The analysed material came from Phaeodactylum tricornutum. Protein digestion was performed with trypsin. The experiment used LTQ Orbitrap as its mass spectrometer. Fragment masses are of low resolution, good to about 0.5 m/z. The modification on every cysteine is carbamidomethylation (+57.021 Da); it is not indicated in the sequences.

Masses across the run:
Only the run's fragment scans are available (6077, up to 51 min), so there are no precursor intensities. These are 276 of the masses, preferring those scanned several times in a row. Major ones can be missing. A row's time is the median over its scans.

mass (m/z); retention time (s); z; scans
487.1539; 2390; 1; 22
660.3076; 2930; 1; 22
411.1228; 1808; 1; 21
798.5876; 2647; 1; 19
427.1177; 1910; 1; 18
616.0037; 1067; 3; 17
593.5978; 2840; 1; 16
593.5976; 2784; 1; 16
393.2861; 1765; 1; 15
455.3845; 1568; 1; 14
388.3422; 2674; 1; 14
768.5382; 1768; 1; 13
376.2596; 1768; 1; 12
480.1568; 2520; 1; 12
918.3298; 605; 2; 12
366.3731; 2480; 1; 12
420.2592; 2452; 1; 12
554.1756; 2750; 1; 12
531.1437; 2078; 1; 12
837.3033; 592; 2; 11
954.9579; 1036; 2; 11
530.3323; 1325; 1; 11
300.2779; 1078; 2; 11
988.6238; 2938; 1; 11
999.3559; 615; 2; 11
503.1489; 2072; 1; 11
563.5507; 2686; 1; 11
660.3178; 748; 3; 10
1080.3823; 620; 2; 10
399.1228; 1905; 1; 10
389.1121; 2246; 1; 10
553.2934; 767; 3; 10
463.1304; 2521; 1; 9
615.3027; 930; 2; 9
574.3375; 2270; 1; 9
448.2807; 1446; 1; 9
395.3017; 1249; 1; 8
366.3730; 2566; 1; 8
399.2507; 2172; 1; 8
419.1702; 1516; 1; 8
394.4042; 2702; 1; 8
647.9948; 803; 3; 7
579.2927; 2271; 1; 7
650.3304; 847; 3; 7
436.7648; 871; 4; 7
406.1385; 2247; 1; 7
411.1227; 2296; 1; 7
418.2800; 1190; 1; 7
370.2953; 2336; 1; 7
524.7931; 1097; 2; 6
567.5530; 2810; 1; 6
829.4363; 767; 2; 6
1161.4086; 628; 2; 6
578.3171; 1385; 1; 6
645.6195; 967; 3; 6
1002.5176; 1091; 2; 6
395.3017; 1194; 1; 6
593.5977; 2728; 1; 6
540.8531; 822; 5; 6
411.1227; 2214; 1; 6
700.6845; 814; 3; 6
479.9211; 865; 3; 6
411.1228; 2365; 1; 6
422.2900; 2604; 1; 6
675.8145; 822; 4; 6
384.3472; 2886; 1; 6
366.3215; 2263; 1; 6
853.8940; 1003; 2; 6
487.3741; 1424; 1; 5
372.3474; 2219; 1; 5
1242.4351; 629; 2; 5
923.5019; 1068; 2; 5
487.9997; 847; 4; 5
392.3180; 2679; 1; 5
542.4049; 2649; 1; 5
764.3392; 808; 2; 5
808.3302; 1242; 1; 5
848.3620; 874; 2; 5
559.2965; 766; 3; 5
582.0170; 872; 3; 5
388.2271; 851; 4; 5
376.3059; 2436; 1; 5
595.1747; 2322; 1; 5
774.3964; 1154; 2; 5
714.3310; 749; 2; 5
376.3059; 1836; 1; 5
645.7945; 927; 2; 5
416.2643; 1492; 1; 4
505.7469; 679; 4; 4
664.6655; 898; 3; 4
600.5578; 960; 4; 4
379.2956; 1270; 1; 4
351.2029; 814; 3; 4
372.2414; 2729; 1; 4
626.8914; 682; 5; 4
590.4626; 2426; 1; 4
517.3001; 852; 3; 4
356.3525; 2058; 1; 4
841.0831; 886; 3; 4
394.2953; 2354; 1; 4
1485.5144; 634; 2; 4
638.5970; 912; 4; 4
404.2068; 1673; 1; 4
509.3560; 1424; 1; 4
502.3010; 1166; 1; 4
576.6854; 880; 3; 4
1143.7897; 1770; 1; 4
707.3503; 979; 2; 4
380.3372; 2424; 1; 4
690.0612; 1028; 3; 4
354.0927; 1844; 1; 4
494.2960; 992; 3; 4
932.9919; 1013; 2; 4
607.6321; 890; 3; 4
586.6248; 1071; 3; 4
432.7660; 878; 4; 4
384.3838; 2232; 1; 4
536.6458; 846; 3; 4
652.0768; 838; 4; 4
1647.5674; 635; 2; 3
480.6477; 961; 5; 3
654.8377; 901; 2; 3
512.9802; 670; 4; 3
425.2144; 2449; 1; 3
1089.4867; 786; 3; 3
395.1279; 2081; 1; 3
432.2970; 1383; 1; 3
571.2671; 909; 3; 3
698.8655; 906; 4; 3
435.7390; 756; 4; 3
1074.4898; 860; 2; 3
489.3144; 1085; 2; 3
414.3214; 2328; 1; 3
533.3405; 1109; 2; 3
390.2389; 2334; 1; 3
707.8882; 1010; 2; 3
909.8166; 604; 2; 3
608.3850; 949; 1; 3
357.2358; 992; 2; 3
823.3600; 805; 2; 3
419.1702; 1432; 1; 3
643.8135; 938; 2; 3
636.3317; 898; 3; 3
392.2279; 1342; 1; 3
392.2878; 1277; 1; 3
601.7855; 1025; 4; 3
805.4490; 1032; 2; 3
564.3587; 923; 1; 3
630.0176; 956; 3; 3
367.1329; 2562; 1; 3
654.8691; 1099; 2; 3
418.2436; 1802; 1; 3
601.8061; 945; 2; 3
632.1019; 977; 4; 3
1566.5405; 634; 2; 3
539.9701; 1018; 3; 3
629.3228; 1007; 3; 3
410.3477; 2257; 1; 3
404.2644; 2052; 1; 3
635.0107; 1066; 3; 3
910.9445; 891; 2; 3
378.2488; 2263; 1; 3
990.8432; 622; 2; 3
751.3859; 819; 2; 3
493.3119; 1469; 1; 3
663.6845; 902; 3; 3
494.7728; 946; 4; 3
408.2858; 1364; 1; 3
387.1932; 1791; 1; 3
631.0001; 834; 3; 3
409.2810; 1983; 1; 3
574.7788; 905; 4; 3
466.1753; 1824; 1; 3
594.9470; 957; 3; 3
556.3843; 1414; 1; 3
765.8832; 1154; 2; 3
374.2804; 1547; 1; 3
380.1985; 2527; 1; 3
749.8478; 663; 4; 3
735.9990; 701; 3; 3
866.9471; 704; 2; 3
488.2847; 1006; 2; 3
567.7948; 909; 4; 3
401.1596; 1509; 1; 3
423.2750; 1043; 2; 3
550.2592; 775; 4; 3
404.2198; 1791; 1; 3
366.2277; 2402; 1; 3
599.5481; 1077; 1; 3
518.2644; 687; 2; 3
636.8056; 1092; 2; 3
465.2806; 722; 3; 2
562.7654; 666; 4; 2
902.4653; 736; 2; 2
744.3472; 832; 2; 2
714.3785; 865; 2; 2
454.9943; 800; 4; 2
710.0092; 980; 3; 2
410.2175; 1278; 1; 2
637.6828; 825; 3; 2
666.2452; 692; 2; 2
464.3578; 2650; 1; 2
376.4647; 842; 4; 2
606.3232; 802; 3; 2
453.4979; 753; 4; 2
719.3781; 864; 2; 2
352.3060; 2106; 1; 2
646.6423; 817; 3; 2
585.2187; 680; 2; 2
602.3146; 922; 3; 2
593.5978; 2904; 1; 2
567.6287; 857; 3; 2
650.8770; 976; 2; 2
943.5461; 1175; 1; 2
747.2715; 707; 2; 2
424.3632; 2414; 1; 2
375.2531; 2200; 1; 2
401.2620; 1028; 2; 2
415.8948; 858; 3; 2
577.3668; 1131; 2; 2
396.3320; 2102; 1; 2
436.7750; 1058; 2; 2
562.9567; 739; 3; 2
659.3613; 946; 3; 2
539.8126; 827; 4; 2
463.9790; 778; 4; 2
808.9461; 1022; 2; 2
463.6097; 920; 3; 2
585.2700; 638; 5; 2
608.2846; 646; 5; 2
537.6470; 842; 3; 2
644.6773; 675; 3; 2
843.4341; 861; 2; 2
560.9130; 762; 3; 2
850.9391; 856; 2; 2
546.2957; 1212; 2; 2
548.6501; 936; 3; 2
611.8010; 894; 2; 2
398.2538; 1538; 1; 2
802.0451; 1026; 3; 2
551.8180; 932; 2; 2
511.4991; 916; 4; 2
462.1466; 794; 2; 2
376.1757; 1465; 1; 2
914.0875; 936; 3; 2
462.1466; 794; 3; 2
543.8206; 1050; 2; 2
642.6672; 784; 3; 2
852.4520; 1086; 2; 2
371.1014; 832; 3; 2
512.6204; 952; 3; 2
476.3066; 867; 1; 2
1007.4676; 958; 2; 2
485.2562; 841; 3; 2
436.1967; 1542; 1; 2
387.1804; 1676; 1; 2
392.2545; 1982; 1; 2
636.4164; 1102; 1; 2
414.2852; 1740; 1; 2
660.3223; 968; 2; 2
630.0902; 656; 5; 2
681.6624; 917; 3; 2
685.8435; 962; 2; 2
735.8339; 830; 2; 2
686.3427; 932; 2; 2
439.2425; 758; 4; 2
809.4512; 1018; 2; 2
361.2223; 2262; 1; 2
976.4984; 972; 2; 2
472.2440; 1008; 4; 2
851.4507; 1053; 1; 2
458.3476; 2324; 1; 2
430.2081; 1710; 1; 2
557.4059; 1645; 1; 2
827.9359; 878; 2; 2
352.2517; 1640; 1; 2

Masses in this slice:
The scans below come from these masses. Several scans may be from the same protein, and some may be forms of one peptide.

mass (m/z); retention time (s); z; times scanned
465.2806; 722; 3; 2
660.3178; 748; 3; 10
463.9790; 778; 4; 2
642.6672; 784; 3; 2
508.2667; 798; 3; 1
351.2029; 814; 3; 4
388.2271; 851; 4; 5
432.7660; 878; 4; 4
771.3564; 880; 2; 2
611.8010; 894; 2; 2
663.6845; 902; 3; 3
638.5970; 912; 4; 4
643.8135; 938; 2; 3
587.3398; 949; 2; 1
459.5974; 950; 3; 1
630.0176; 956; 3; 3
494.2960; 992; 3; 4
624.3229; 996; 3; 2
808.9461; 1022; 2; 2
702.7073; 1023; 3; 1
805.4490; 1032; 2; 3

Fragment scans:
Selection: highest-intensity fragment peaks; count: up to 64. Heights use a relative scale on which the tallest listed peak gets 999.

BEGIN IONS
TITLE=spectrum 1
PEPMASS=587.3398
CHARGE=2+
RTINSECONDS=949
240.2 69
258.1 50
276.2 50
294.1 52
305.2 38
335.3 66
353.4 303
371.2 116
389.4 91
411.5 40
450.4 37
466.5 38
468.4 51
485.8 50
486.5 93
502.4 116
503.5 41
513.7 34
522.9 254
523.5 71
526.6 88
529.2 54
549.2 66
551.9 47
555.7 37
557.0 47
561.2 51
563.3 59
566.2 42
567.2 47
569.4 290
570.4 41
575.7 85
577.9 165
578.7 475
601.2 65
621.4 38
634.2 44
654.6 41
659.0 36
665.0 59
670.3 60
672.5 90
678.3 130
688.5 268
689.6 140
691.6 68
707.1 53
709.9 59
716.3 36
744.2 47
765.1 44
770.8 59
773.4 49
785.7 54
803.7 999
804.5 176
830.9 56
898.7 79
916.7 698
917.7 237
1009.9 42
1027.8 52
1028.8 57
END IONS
Match: (+42.01)-SKLDSVLLEK [95%]
Protein: Ribosomal protein (PTTT1_LOCUS25626, A0A8J9X2Z5)
Assignments: 276.2 -> y(2) +EK; 389.4 -> y(3) +L; 502.4 -> y(4) +L; 688.5 -> y(6) +SV; 803.7 -> y(7) +D; 916.7 -> y(8) +L; 522.9 -> y(9)++ +K; 371.2 -> b(3) +(+42.01)-SKL; 486.5 -> b(4) +D; 672.5 -> b(6) +SV; 240.2 -> b(2)-H2O; 353.4 -> b(3)-H2O; 468.4 -> b(4)-H2O; 578.7 -> p-H2O++; 503.5 -> y(4) iso1; 689.6 -> y(6) iso1; 804.5 -> y(7) iso1; 917.7 -> y(8) iso1

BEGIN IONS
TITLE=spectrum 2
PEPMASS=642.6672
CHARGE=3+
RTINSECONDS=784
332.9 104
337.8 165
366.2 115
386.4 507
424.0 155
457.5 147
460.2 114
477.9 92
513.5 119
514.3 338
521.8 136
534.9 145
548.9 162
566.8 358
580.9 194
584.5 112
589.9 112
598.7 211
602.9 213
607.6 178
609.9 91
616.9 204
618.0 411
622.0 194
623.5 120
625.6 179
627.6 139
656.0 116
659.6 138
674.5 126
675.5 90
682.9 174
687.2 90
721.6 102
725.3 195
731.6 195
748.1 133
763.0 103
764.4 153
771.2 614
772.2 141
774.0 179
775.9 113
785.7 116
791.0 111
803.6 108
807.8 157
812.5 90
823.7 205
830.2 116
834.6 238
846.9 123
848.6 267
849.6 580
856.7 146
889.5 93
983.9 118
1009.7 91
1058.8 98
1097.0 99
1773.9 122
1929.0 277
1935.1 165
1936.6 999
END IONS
Match: AAKEGQAEVVLVGCGAPNR [99%]
Protein: Gfo/Idh/MocA-like oxidoreductase N-terminal domain-containing protein (PHATRDRAFT_49287, B7GA38)
Assignments: 386.4 -> y(3) +PNR; 514.3 -> y(5) +GA; 674.5 -> y(6) +C; 337.8 -> y(6)++; 731.6 -> y(7) +G; 521.8 -> y(10)++ +VLV; 785.7 -> b(8); 548.9 -> b(11)++ +VVL; 598.7 -> b(12)++ +V; 771.2 -> b(16)++; 812.5 -> y(8)-H2O; 618.0 -> b(13)-H2O++; 457.5 -> y(4) or b(5)

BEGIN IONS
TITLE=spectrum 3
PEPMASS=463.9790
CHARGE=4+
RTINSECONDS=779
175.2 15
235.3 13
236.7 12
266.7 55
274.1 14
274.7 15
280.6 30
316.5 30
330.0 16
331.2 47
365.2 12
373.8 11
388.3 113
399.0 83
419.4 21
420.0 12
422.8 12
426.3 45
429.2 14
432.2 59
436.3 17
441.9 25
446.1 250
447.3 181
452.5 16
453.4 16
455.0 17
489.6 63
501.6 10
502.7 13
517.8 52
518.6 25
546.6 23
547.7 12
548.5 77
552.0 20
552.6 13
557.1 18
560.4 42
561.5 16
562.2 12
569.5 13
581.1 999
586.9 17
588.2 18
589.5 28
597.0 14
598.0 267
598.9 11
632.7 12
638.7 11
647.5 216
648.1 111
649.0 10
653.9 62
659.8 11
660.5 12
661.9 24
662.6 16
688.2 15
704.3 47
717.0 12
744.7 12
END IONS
Match: IPHVIVCGHYECGGVR [99%]
Protein: Carbonic anhydrase (CA, Q945G8)
Assignments: 331.2 -> y(3) +GVR; 388.3 -> y(4) +G; 517.8 -> y(9)++; 598.0 -> y(10)++ +C; 399.0 -> y(10)+++; 647.5 -> y(11)++ +V; 581.1 -> y(15)+++; 560.4 -> b(5); 280.6 -> b(5)++; 561.5 -> b(5) iso1

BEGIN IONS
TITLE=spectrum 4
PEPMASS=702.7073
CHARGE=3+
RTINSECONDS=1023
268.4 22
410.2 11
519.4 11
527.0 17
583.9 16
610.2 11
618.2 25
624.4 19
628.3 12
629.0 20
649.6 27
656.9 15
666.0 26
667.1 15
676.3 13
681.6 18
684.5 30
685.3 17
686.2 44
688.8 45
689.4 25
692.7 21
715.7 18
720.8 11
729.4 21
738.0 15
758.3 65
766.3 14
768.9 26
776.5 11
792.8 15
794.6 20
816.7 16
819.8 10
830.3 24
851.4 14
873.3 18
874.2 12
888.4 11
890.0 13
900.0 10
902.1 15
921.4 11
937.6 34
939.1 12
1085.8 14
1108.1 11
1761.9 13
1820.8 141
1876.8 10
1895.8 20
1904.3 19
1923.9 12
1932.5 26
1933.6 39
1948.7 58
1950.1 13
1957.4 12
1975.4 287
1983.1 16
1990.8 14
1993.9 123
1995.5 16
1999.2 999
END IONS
Match: unassigned

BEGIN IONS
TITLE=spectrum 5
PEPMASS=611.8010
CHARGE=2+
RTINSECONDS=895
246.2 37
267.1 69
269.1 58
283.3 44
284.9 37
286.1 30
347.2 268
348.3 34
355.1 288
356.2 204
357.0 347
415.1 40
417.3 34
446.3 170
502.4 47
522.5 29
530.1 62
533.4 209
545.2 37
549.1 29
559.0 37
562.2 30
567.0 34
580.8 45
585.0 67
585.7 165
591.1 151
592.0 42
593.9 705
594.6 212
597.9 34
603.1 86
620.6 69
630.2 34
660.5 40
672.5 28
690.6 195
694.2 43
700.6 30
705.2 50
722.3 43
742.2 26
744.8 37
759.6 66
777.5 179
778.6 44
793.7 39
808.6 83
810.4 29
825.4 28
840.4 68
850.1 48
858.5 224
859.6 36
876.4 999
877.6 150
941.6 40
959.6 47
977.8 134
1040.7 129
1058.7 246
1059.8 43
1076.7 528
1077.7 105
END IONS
Match: IWDSTSSVTVQ [99%]
Protein: Uncharacterized protein (PHATRDRAFT_50214, B7GDC2)
Assignments: 246.2 -> y(2) +VQ; 347.2 -> y(3) +T; 446.3 -> y(4) +V; 533.4 -> y(5) +S; 808.6 -> y(8) +STS; 502.4 -> b(4); 690.6 -> b(6) +TS; 777.5 -> b(7) +S; 876.4 -> b(8) +V; 977.8 -> b(9) +T; 1076.7 -> b(10) +V; 672.5 -> b(6)-H2O; 858.5 -> b(8)-H2O; 959.6 -> b(9)-H2O; 1058.7 -> b(10)-H2O; 603.1 -> p-H2O++; 778.6 -> b(7) iso1; 859.6 -> b(8)-H2O iso1; 877.6 -> b(8) iso1; 1059.8 -> b(10)-H2O iso1; 1077.7 -> b(10) iso1

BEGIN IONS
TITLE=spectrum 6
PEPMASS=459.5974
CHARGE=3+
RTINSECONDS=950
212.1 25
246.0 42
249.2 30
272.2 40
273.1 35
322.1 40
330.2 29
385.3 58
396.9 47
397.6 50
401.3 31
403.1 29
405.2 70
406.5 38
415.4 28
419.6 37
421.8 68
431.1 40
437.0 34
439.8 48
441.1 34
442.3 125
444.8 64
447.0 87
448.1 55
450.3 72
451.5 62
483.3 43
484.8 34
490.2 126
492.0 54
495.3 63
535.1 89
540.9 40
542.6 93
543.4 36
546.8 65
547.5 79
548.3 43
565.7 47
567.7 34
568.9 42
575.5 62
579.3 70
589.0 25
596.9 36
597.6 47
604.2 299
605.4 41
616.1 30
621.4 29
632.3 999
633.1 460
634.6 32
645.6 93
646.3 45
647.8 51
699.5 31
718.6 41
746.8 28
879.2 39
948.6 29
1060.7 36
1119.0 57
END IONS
Match: IGLDVAASEFKVK [98%]
Protein: phosphopyruvate hydratase (Q5WQL9)
Assignments: 490.2 -> y(9)++; 547.5 -> y(10)++ +D; 604.2 -> y(11)++ +L; 632.3 -> y(12)++ +G

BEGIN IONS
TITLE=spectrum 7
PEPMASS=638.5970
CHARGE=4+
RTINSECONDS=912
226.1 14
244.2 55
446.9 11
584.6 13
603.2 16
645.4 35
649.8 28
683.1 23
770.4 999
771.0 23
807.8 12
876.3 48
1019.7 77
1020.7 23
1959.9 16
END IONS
Match: RIESYKDGGVAIPQVHPVVFDPK [90%]
Protein: Carbonic anhydrase (ptca2, Q5W8G5)
Assignments: 244.2 -> y(2) +PK; 645.4 -> b(12)++; 876.3 -> b(16)++; 649.8 -> b(18)+++ +PV; 683.1 -> b(19)+++ +V; 770.4 -> b(21)+++ +FD; 226.1 -> y(2)-H2O; 1019.7 -> y(9)-H2O; 1020.7 -> y(9)-H2O iso1

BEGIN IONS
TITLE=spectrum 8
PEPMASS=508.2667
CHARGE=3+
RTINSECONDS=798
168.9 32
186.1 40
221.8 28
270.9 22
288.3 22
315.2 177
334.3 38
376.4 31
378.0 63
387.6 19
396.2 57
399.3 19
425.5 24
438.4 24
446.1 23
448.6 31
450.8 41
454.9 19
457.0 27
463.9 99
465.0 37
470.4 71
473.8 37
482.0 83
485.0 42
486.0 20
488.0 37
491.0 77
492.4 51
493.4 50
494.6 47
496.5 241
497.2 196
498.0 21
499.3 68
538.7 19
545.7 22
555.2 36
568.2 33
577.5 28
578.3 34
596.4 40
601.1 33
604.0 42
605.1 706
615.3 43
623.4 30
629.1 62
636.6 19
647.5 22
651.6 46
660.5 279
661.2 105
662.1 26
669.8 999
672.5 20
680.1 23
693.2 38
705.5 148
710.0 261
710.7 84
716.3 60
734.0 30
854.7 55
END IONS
Match: NAETNEISVVYKR [75%]
Protein: Sigma 54 modulation/S30EA ribosomal protein C-terminal domain-containing protein (PHATRDRAFT_16962, B7GE66), if the peptide is right
Assignments: 376.4 -> y(6)++; 497.2 -> y(8)++ +EI; 605.1 -> y(10)++ +TN; 669.8 -> y(11)++ +E; 186.1 -> b(2) +NA; 315.2 -> b(3) +E; 660.5 -> y(11)-H2O++

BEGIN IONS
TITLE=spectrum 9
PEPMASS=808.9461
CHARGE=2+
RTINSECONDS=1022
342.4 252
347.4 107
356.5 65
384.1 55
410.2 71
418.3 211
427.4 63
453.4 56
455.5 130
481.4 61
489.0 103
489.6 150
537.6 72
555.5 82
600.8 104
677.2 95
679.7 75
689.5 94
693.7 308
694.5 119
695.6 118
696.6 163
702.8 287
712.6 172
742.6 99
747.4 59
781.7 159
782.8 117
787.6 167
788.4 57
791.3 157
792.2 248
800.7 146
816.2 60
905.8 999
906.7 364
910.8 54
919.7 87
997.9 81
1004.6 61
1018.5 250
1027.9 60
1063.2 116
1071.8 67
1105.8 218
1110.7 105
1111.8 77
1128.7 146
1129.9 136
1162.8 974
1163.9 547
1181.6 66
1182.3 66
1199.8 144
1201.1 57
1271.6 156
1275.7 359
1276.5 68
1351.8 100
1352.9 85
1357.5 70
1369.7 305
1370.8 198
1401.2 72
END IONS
Match: VNQIGSISESIAAVTK [99%]
Protein: phosphopyruvate hydratase (Q5WQL9)
Assignments: 347.4 -> y(3) +VTK; 418.3 -> y(4) +A; 489.6 -> y(5) +A; 689.5 -> y(7) +SI; 410.2 -> y(8)++ +E; 905.8 -> y(9) +S; 453.4 -> y(9)++; 1018.5 -> y(10) +I; 1105.8 -> y(11) +S; 1162.8 -> y(12) +G; 1275.7 -> y(13) +I; 702.8 -> y(14)++ +Q; 342.4 -> b(3) +VNQ; 455.5 -> b(4) +I; 712.6 -> b(7) +GSI; 1128.7 -> b(11); 1199.8 -> b(12) +A; 1369.7 -> b(14) +AV; 693.7 -> y(14)-H2O++; 781.7 -> b(8)-H2O; 1110.7 -> b(11)-H2O; 1181.6 -> b(12)-H2O; 1351.8 -> b(14)-H2O; 427.4 -> a(4); 906.7 -> y(9) iso1; 1163.9 -> y(12) iso1; 1276.5 -> y(13) iso1; 1370.8 -> b(14) iso1

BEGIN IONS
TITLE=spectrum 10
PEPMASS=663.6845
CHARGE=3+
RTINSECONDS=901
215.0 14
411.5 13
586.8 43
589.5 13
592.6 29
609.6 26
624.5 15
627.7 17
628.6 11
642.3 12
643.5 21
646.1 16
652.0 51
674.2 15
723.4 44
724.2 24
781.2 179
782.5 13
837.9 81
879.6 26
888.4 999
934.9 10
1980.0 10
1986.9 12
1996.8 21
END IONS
Match: TITLDVEPSDTIDNVKTK [90%]
Protein: Ubiquitin-like domain-containing protein (PTTT1_LOCUS11980, A0A8J9THA1)
Assignments: 589.5 -> y(5); 609.6 -> y(11)++; 723.4 -> y(13)++ +VE; 781.2 -> y(14)++ +D; 837.9 -> y(15)++ +L; 888.4 -> y(16)++ +T; 592.6 -> y(16)+++; 643.5 -> b(6)

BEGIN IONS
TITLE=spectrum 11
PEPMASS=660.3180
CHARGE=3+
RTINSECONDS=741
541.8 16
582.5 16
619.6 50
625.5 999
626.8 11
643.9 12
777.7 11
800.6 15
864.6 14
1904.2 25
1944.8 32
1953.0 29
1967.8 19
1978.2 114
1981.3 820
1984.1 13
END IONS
Match: no reliable match

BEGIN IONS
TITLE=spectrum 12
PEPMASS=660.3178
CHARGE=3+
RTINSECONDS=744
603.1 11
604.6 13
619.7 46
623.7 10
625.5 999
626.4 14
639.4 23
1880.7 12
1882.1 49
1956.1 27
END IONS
Match: not identified

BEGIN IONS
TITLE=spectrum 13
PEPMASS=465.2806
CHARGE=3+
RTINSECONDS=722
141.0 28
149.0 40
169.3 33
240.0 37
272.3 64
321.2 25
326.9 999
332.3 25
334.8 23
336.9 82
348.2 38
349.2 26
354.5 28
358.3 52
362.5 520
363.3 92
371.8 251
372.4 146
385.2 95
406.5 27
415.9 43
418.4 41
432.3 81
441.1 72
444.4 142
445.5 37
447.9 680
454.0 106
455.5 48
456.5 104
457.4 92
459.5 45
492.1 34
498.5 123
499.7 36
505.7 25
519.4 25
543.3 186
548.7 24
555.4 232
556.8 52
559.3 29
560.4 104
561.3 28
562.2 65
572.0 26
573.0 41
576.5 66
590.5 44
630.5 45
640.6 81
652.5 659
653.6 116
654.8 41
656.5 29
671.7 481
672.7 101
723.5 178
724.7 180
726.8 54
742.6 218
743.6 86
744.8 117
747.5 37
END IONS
Match: SRAEVKAPGIIPR [99%]
Protein: ATP synthase subunit alpha (PTTT1_LOCUS15819, A0A8J9S2W4)
Assignments: 385.2 -> y(3) +IPR; 498.5 -> y(4) +I; 555.4 -> y(5) +G; 652.5 -> y(6) +P; 326.9 -> y(6)++; 723.5 -> y(7) +A; 362.5 -> y(7)++; 444.4 -> b(4); 543.3 -> b(5) +V; 671.7 -> b(6) +K; 742.6 -> b(7) +A; 371.8 -> b(7)++; 445.5 -> b(4) iso1; 653.6 -> y(6) iso1; 672.7 -> b(6) iso1; 743.6 -> b(7) iso1

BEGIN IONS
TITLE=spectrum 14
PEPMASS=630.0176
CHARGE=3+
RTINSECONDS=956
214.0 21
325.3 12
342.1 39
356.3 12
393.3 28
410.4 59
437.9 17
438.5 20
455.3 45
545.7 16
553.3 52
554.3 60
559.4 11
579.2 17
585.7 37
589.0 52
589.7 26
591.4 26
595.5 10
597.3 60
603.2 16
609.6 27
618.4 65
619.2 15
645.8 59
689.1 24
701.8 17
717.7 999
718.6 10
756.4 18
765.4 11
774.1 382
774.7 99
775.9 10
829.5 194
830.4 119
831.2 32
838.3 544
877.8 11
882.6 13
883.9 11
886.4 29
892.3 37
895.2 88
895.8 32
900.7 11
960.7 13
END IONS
Match: VNQIGSISESIDAVKLSK [99%]
Protein: phosphopyruvate hydratase (PHATRDRAFT_bd1572, B7S3N7)
Assignments: 589.0 -> y(11)++; 689.1 -> y(13)++ +SI; 717.7 -> y(14)++ +G; 774.1 -> y(15)++ +I; 838.3 -> y(16)++ +Q; 895.2 -> y(17)++ +N; 214.0 -> b(2) +VN; 342.1 -> b(3) +Q; 455.3 -> b(4) +I; 829.5 -> y(16)-NH3++ or y(16)-H2O++

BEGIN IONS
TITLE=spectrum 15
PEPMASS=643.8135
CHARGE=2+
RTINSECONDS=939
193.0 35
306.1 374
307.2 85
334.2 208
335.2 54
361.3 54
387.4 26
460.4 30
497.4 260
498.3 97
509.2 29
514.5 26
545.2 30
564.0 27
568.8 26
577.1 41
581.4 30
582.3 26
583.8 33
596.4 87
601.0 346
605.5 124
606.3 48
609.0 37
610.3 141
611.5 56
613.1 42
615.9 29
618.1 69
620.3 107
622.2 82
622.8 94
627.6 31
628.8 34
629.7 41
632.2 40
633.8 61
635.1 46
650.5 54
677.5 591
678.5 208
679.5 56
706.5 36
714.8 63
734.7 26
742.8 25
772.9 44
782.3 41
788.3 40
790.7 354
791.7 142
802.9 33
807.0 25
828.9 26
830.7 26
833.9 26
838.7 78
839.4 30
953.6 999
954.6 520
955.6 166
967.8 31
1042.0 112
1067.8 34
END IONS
Match: unidentified

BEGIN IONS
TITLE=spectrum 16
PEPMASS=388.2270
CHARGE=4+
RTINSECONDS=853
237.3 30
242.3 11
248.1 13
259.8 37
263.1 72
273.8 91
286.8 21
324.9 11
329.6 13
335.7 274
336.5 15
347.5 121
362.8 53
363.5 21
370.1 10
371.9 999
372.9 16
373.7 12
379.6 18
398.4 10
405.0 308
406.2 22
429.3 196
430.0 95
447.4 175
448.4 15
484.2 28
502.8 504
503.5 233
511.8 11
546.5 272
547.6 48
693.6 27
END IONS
Match: VHPIVFDPKTGAIR [99%]
Protein: Carbonic anhydrase (CA, Q945G8)
Assignments: 371.9 -> y(7)++; 286.8 -> y(8)+++ +D; 502.8 -> y(9)++ +F; 335.7 -> y(9)+++; 237.3 -> b(2) +VH; 447.4 -> b(4) +PI; 546.5 -> b(5) +V; 273.8 -> b(5)++; 693.6 -> b(6) +F; 347.5 -> b(6)++; 405.0 -> b(7)++ +D; 429.3 -> y(8)++ or b(4)-H2O; 448.4 -> b(4) iso1; 547.6 -> b(5) iso1

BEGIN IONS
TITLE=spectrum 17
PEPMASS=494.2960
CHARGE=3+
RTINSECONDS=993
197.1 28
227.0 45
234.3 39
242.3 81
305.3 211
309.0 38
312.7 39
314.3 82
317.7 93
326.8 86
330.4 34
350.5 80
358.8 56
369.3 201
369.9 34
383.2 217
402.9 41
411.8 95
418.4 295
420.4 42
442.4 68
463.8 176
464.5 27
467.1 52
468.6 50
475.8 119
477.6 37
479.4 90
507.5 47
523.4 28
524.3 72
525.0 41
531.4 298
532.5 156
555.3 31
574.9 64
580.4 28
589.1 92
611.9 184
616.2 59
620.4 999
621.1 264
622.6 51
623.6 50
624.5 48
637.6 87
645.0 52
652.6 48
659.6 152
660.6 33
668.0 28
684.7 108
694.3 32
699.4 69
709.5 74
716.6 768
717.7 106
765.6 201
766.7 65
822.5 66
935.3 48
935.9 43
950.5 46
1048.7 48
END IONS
Match: IKPESPLGQLLASK [99%]
Protein: Demethylmenaquinone methyltransferase (PTTT1_LOCUS46377, A0A8J9T519)
Assignments: 234.3 -> y(2) +SK; 305.3 -> y(3) +A; 418.4 -> y(4) +L; 531.4 -> y(5) +L; 659.6 -> y(6) +Q; 716.6 -> y(7) +G; 358.8 -> y(7)++; 463.8 -> y(9)++ +PL; 507.5 -> y(10)++ +S; 620.4 -> y(12)++ +PE; 684.7 -> y(13)++ +K; 242.3 -> b(2) +IK; 555.3 -> b(5) +PES; 652.6 -> b(6) +P; 326.8 -> b(6)++; 765.6 -> b(7) +L; 383.2 -> b(7)++; 822.5 -> b(8) +G; 411.8 -> b(8)++; 475.8 -> b(9)++ +Q; 589.1 -> b(11)++ +LL; 668.0 -> b(13)++ +AS; 660.6 -> y(6) iso1; 717.7 -> y(7) iso1; 766.7 -> b(7) iso1

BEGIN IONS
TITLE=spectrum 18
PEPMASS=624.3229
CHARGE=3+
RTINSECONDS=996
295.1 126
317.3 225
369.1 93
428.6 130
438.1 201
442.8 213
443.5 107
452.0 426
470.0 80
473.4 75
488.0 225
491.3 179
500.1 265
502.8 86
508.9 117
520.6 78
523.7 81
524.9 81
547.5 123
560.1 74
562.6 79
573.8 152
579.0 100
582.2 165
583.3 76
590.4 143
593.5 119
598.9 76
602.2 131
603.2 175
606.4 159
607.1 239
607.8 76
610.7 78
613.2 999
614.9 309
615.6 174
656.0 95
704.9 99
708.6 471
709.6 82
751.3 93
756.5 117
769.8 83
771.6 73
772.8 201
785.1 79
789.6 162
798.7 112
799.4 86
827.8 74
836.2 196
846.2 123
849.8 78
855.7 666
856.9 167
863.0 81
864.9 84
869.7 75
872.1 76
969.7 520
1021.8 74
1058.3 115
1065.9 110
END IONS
Match: STKTEAGNLNFDYLGLK [99%]
Protein: Chlorophyll a-b binding protein, chloroplastic (PTTT1_LOCUS40179, A0A8J9X6J9)
Assignments: 593.5 -> y(5); 708.6 -> y(6) +D; 855.7 -> y(7) +F; 428.6 -> y(7)++; 969.7 -> y(8) +N; 598.9 -> y(10)++ +NL; 547.5 -> b(5); 789.6 -> b(8) +AGN; 452.0 -> b(9)++ +L; 508.9 -> b(10)++ +N; 863.0 -> b(16)++; 771.6 -> b(8)-H2O; 317.3 -> y(3) or b(3); 709.6 -> y(6) iso1; 856.9 -> y(7) iso1

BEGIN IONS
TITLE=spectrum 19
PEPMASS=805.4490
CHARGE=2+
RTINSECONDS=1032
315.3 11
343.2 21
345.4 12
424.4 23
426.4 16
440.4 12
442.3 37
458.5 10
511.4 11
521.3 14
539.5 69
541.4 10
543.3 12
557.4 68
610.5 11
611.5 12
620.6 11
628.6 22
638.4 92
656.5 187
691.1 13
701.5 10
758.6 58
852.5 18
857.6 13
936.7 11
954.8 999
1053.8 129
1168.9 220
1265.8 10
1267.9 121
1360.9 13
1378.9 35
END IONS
Match: TGAIVDVPVGNELLGR [99%]
Protein: ATP synthase subunit alpha (PTTT1_LOCUS15819, A0A8J9S2W4)
Assignments: 345.4 -> y(3) +LGR; 458.5 -> y(4) +L; 701.5 -> y(6) +NE; 758.6 -> y(7) +G; 954.8 -> y(9) +PV; 1053.8 -> y(10) +V; 1168.9 -> y(11) +D; 1267.9 -> y(12) +V; 343.2 -> b(4); 442.3 -> b(5) +V; 557.4 -> b(6) +D; 656.5 -> b(7) +V; 1378.9 -> b(14); 424.4 -> b(5)-H2O; 539.5 -> b(6)-H2O; 638.4 -> b(7)-H2O; 628.6 -> a(7)

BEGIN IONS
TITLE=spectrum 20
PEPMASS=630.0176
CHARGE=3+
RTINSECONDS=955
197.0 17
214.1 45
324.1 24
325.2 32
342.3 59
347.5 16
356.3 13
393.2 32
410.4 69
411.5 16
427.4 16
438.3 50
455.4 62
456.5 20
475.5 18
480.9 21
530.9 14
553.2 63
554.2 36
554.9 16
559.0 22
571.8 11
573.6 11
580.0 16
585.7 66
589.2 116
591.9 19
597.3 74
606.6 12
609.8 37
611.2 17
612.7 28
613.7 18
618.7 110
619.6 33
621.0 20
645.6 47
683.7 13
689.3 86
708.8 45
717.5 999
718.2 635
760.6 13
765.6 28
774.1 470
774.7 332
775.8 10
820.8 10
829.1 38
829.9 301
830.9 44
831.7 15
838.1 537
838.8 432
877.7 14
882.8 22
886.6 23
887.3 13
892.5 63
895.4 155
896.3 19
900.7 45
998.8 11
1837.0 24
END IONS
Same precursor as scan 14 and at about the same time. Shared peaks include scan 14's b(3), b(4), y(11)++, y(13)++, y(14)++, y(15)++, y(16)++ and y(17)++.
Match: VNQIGSISESIDAVKLSK [99%]
Protein: phosphopyruvate hydratase (PHATRDRAFT_bd1572, B7S3N7)
Assignments: 480.9 -> y(9)++; 589.2 -> y(11)++ +SE; 393.2 -> y(11)+++; 689.3 -> y(13)++ +SI; 717.5 -> y(14)++ +G; 774.1 -> y(15)++ +I; 838.1 -> y(16)++ +Q; 895.4 -> y(17)++ +N; 597.3 -> y(17)+++; 214.1 -> b(2) +VN; 342.3 -> b(3) +Q; 455.4 -> b(4) +I; 829.1 -> y(16)-H2O++; 324.1 -> b(3)-H2O; 325.2 -> b(3)-NH3; 438.3 -> b(4)-NH3; 456.5 -> b(4) iso1

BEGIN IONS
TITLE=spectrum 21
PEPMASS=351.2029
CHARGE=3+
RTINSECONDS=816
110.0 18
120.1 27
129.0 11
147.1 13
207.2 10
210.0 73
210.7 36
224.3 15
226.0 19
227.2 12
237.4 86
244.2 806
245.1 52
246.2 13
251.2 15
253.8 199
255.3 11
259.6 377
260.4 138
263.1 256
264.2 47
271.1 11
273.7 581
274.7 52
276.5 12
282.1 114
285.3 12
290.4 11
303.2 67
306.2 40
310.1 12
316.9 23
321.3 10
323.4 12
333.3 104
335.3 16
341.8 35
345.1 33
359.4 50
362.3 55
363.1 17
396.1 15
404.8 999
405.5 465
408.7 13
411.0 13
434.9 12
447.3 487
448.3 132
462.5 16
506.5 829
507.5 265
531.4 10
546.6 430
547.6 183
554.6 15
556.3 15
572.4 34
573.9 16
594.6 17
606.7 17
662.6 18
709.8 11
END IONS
Against scan 16, this peptide measures about 498.29 Da lighter. Recurring here: scan 16's b(2), b(4), b(5), b(5)++ and b(7)++. Moved by the same mass, divided by the ion's charge: scan 16's y(9)++ to 253.8 (y(4)++ here).
Match: VHPIVFDPK [98%]
Protein: Carbonic anhydrase (CA, Q945G8)
Assignments: 244.2 -> y(2) +PK; 359.4 -> y(3) +D; 506.5 -> y(4) +F; 253.8 -> y(4)++; 303.2 -> y(5)++ +V; 237.4 -> b(2) +VH; 447.3 -> b(4) +PI; 546.6 -> b(5) +V; 273.7 -> b(5)++; 404.8 -> b(7)++ +FD; 120.1 -> immonium F; 448.3 -> b(4) iso1; 507.5 -> y(4) iso1; 547.6 -> b(5) iso1

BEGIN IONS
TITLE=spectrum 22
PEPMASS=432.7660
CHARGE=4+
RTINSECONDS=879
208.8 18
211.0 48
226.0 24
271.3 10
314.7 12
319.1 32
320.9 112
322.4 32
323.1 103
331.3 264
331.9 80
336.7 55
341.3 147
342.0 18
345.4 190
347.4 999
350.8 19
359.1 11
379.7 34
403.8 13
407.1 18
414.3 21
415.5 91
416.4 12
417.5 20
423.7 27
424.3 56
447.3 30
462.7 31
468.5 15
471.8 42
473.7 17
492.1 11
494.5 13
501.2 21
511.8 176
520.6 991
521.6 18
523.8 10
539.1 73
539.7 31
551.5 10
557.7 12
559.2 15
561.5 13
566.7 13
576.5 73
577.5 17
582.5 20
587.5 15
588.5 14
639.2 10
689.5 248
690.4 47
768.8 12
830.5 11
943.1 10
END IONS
Match: no reliable match

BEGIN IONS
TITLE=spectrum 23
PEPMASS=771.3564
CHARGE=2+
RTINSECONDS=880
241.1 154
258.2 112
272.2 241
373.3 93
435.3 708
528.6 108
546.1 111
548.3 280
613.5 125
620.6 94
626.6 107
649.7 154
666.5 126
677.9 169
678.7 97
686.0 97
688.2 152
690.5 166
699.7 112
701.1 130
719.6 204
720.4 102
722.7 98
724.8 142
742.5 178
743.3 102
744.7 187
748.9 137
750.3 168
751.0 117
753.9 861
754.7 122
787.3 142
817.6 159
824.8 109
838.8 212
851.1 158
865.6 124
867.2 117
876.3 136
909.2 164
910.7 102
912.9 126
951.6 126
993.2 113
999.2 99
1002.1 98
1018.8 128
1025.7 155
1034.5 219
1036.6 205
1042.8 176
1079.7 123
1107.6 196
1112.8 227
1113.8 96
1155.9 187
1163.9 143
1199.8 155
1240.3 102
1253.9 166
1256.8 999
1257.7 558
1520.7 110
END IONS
Match: WVGSSCSETLYPR [99%]
Protein: Glutathione S-transferase (PTTT1_LOCUS40471, A0A8J9XAF6)
Assignments: 272.2 -> y(2) +PR; 435.3 -> y(3) +Y; 548.3 -> y(4) +L; 649.7 -> y(5) +T; 865.6 -> y(7) +SE; 1025.7 -> y(8) +C; 1112.8 -> y(9) +S; 1199.8 -> y(10) +S; 1256.8 -> y(11) +G; 1107.6 -> b(10); 258.2 -> a(2); 1113.8 -> y(9) iso1; 1257.7 -> y(11) iso1

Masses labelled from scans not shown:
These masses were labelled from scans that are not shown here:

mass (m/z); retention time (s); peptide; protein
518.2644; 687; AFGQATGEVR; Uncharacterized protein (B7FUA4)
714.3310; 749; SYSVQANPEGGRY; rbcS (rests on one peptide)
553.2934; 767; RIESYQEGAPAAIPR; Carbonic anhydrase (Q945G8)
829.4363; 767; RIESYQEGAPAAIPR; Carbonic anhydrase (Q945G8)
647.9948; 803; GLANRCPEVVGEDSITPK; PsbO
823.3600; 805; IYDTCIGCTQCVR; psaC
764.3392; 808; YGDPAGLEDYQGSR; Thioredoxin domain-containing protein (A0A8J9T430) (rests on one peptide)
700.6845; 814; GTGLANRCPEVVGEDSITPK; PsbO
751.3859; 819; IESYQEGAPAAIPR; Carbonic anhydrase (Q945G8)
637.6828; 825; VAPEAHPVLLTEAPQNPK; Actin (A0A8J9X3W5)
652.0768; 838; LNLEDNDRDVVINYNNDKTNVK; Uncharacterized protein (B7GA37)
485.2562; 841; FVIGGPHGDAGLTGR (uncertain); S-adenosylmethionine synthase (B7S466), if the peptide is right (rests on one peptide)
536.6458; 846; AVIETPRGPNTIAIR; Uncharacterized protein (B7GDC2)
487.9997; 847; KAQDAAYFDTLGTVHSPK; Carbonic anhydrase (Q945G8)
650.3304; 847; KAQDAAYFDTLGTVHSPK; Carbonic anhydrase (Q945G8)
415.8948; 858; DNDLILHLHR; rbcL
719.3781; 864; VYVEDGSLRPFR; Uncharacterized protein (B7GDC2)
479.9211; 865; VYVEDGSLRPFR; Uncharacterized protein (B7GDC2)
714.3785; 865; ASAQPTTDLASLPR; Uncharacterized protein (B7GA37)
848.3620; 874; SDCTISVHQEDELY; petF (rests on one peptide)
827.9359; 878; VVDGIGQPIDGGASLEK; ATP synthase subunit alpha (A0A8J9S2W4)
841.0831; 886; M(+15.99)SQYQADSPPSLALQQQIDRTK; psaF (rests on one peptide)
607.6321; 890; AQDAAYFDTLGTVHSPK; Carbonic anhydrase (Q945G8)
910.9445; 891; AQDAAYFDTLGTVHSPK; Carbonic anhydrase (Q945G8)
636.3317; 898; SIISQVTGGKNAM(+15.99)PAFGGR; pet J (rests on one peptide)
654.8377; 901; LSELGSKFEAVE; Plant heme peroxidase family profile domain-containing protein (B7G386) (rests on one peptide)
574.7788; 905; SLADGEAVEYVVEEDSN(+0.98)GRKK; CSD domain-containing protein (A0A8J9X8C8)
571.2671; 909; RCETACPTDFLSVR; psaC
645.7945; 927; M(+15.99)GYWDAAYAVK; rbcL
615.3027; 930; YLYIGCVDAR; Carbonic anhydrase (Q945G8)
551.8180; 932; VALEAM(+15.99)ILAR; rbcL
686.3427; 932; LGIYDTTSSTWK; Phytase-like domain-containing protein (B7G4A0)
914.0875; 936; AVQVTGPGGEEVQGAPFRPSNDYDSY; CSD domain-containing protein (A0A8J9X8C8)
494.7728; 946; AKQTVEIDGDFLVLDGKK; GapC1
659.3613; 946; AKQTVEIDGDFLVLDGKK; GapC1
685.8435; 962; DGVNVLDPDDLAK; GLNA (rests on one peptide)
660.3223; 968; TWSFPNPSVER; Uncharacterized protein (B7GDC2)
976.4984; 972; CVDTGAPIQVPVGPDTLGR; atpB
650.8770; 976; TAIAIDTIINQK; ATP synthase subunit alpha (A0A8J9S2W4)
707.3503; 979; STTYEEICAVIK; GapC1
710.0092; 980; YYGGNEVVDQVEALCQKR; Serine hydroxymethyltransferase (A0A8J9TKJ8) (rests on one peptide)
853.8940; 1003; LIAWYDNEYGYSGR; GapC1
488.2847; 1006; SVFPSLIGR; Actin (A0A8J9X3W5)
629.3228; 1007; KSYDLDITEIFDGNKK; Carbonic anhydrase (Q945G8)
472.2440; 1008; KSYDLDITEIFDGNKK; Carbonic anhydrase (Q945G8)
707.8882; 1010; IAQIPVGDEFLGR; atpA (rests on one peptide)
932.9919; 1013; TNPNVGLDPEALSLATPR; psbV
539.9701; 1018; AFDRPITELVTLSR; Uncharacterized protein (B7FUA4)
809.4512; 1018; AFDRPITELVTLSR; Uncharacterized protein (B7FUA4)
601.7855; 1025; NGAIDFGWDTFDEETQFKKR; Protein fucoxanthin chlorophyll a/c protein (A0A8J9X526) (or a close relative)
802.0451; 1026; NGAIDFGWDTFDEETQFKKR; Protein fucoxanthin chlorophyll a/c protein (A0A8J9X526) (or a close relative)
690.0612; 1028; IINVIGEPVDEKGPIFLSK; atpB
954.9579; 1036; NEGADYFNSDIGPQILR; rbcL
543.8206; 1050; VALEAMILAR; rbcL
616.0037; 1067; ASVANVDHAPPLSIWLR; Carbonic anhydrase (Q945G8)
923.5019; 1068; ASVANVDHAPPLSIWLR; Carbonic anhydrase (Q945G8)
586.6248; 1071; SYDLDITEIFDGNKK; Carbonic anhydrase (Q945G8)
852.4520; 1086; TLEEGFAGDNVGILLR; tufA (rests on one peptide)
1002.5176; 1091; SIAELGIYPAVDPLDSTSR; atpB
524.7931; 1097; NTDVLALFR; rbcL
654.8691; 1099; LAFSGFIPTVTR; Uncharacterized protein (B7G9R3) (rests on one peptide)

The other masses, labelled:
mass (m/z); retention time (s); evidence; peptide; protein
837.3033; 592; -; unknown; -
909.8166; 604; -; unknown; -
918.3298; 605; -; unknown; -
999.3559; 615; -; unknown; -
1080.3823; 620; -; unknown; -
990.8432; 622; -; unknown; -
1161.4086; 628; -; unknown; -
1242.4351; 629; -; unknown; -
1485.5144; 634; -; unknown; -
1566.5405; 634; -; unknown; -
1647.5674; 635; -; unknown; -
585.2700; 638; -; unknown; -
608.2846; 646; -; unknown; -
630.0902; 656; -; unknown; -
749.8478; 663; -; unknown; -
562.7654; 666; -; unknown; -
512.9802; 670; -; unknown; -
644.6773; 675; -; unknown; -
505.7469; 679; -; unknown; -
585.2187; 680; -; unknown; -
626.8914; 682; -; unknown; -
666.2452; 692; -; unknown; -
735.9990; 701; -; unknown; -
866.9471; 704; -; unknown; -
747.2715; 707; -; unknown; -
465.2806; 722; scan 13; SRAEVKAPGIIPR; ATP synthase subunit alpha (A0A8J9S2W4)
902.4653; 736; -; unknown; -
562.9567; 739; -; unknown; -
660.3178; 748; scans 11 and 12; unknown; -
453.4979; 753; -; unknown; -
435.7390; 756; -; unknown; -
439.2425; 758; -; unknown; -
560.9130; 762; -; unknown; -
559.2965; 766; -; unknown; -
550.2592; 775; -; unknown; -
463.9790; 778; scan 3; IPHVIVCGHYECGGVR; Carbonic anhydrase (Q945G8)
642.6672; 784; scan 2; AAKEGQAEVVLVGCGAPNR; Gfo/Idh/MocA-like oxidoreductase N-terminal domain-containing protein (B7GA38)
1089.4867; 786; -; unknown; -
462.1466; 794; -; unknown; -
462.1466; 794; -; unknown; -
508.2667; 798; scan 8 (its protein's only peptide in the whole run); NAETNEISVVYKR (uncertain); Sigma 54 modulation/S30EA ribosomal protein C-terminal domain-containing protein (B7GE66), if the peptide is right (rests on one peptide)
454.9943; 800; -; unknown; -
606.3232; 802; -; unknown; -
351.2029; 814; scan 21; VHPIVFDPK; Carbonic anhydrase (Q945G8)
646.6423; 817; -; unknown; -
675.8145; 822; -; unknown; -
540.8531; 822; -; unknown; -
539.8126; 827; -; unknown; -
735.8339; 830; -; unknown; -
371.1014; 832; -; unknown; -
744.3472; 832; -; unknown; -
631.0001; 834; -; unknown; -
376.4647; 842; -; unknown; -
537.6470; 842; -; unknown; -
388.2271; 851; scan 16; VHPIVFDPKTGAIR; Carbonic anhydrase (Q945G8)
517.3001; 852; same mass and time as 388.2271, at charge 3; VHPIVFDPKTGAIR; Carbonic anhydrase (Q945G8)
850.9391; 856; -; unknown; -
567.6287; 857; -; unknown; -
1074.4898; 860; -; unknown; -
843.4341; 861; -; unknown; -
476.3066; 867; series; probably a PEG-type polymer or detergent, one of a series with steps of C2H4O; -
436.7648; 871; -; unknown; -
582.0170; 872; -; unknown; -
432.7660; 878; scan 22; unknown; -
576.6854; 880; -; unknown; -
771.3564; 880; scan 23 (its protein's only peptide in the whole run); WVGSSCSETLYPR; Glutathione S-transferase (A0A8J9XAF6) (rests on one peptide)
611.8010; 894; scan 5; IWDSTSSVTVQ; Uncharacterized protein (B7GDC2)
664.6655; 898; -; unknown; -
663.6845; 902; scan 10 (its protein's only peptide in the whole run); TITLDVEPSDTIDNVKTK; Ubiquitin-like domain-containing protein (A0A8J9THA1) (rests on one peptide)
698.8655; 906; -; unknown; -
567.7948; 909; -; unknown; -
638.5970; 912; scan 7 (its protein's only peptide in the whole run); RIESYKDGGVAIPQVHPVVFDPK; ptca2 (rests on one peptide)
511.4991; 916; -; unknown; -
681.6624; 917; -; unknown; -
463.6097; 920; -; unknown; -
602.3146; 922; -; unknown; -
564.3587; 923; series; probably a PEG-type polymer or detergent, one of a series with steps of C2H4O; -
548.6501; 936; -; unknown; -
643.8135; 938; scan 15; unknown; -
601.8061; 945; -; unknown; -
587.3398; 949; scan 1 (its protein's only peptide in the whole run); (+42.01)-SKLDSVLLEK; Ribosomal protein (A0A8J9X2Z5) (rests on one peptide)
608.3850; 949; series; probably a PEG-type polymer or detergent, one of a series with steps of C2H4O; -
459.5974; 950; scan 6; IGLDVAASEFKVK; phosphopyruvate hydratase (Q5WQL9)
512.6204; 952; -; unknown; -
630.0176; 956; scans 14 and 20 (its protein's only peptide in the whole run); VNQIGSISESIDAVKLSK; phosphopyruvate hydratase (B7S3N7) (rests on one peptide)
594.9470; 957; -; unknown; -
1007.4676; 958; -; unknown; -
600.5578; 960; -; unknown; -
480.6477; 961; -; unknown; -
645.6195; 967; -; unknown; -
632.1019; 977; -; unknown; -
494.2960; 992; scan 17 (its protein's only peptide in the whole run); IKPESPLGQLLASK; Demethylmenaquinone methyltransferase (A0A8J9T519) (rests on one peptide)
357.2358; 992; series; probably a PEG-type polymer or detergent, one of a series with steps of C2H4O; -
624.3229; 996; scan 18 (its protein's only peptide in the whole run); STKTEAGNLNFDYLGLK; Chlorophyll a-b binding protein, chloroplastic (A0A8J9X6J9) (rests on one peptide)
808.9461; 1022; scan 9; VNQIGSISESIAAVTK; phosphopyruvate hydratase (Q5WQL9)
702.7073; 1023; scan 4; unknown; -
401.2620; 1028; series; probably a PEG-type polymer or detergent, one of a series with steps of C2H4O; -
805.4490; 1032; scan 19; TGAIVDVPVGNELLGR; ATP synthase subunit alpha (A0A8J9S2W4)
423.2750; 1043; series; probably a PEG-type polymer or detergent, one of a series with steps of C2H4O; -
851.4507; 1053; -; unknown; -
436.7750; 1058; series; probably a PEG-type polymer or detergent, one of a series with steps of C2H4O; -
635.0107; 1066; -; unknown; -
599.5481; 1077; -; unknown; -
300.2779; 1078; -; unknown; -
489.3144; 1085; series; probably a PEG-type polymer or detergent, one of a series with steps of C2H4O; -
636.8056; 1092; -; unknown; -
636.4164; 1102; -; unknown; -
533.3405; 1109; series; probably a PEG-type polymer or detergent, one of a series with steps of C2H4O; -
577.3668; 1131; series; probably a PEG-type polymer or detergent, one of a series with steps of C2H4O; -
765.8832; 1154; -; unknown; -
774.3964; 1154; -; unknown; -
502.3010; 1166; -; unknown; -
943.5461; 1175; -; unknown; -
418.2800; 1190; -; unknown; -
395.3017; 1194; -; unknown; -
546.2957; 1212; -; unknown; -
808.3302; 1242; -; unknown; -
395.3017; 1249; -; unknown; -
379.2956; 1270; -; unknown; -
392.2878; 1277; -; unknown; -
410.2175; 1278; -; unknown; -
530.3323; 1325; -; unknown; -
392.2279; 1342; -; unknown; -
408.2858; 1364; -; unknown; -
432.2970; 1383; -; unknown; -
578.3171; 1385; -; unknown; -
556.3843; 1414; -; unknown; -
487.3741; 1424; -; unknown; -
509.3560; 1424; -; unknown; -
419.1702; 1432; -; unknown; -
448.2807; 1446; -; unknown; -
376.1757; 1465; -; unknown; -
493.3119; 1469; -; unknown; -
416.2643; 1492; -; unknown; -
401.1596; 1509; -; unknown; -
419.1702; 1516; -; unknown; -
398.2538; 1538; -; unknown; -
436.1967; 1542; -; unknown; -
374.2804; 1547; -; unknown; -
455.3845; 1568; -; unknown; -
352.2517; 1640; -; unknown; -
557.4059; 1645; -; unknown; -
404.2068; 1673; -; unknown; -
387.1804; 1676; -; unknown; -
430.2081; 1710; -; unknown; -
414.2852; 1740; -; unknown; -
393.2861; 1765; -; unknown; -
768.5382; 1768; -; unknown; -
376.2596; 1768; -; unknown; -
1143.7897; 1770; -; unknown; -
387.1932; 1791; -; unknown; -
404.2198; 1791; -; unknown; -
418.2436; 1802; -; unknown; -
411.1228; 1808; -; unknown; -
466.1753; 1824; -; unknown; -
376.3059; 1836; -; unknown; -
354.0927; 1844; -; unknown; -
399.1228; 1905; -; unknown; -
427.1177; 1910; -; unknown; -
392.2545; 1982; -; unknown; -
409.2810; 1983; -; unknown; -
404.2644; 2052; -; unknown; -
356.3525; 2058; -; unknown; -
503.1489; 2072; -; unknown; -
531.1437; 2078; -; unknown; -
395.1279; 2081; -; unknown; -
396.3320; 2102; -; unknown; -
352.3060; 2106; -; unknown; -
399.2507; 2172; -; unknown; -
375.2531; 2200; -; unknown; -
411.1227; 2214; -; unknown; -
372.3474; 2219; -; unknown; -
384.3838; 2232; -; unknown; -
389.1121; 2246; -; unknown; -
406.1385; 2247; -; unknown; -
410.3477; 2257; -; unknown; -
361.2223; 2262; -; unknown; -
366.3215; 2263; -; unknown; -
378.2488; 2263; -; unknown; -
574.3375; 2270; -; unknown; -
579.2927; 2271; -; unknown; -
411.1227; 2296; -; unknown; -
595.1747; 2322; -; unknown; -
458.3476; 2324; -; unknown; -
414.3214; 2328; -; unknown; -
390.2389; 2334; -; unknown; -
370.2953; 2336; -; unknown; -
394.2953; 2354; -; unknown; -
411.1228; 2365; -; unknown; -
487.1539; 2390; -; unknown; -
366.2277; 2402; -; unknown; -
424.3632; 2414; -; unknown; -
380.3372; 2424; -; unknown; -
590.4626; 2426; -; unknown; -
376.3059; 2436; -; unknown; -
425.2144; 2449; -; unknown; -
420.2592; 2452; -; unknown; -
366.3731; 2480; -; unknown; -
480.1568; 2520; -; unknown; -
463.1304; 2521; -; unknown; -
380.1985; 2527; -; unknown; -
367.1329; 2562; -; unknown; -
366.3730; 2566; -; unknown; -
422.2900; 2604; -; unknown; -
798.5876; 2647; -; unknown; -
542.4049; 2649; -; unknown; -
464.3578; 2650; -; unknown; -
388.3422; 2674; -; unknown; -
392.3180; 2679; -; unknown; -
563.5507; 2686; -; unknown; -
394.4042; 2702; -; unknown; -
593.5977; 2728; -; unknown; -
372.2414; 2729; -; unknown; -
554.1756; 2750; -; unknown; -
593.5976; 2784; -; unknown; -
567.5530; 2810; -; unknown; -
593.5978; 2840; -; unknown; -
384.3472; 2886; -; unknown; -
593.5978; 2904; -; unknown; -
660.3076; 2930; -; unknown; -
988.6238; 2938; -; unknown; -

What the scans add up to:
- Scans 3, 16 and 21: 3 peptides of Carbonic anhydrase (CA, Q945G8). These scans cover residues 145-160 and 240-253 of its 282 residues.
- Scans 6 and 9: 2 peptides of phosphopyruvate hydratase (Q5WQL9). These scans cover residues 226-238 and 329-344 of its 387 residues.
- Scans 13 and 19: 2 peptides of ATP synthase subunit alpha (PTTT1_LOCUS15819, A0A8J9S2W4). These scans cover residues 109-124 and 145-157 of its 523 residues.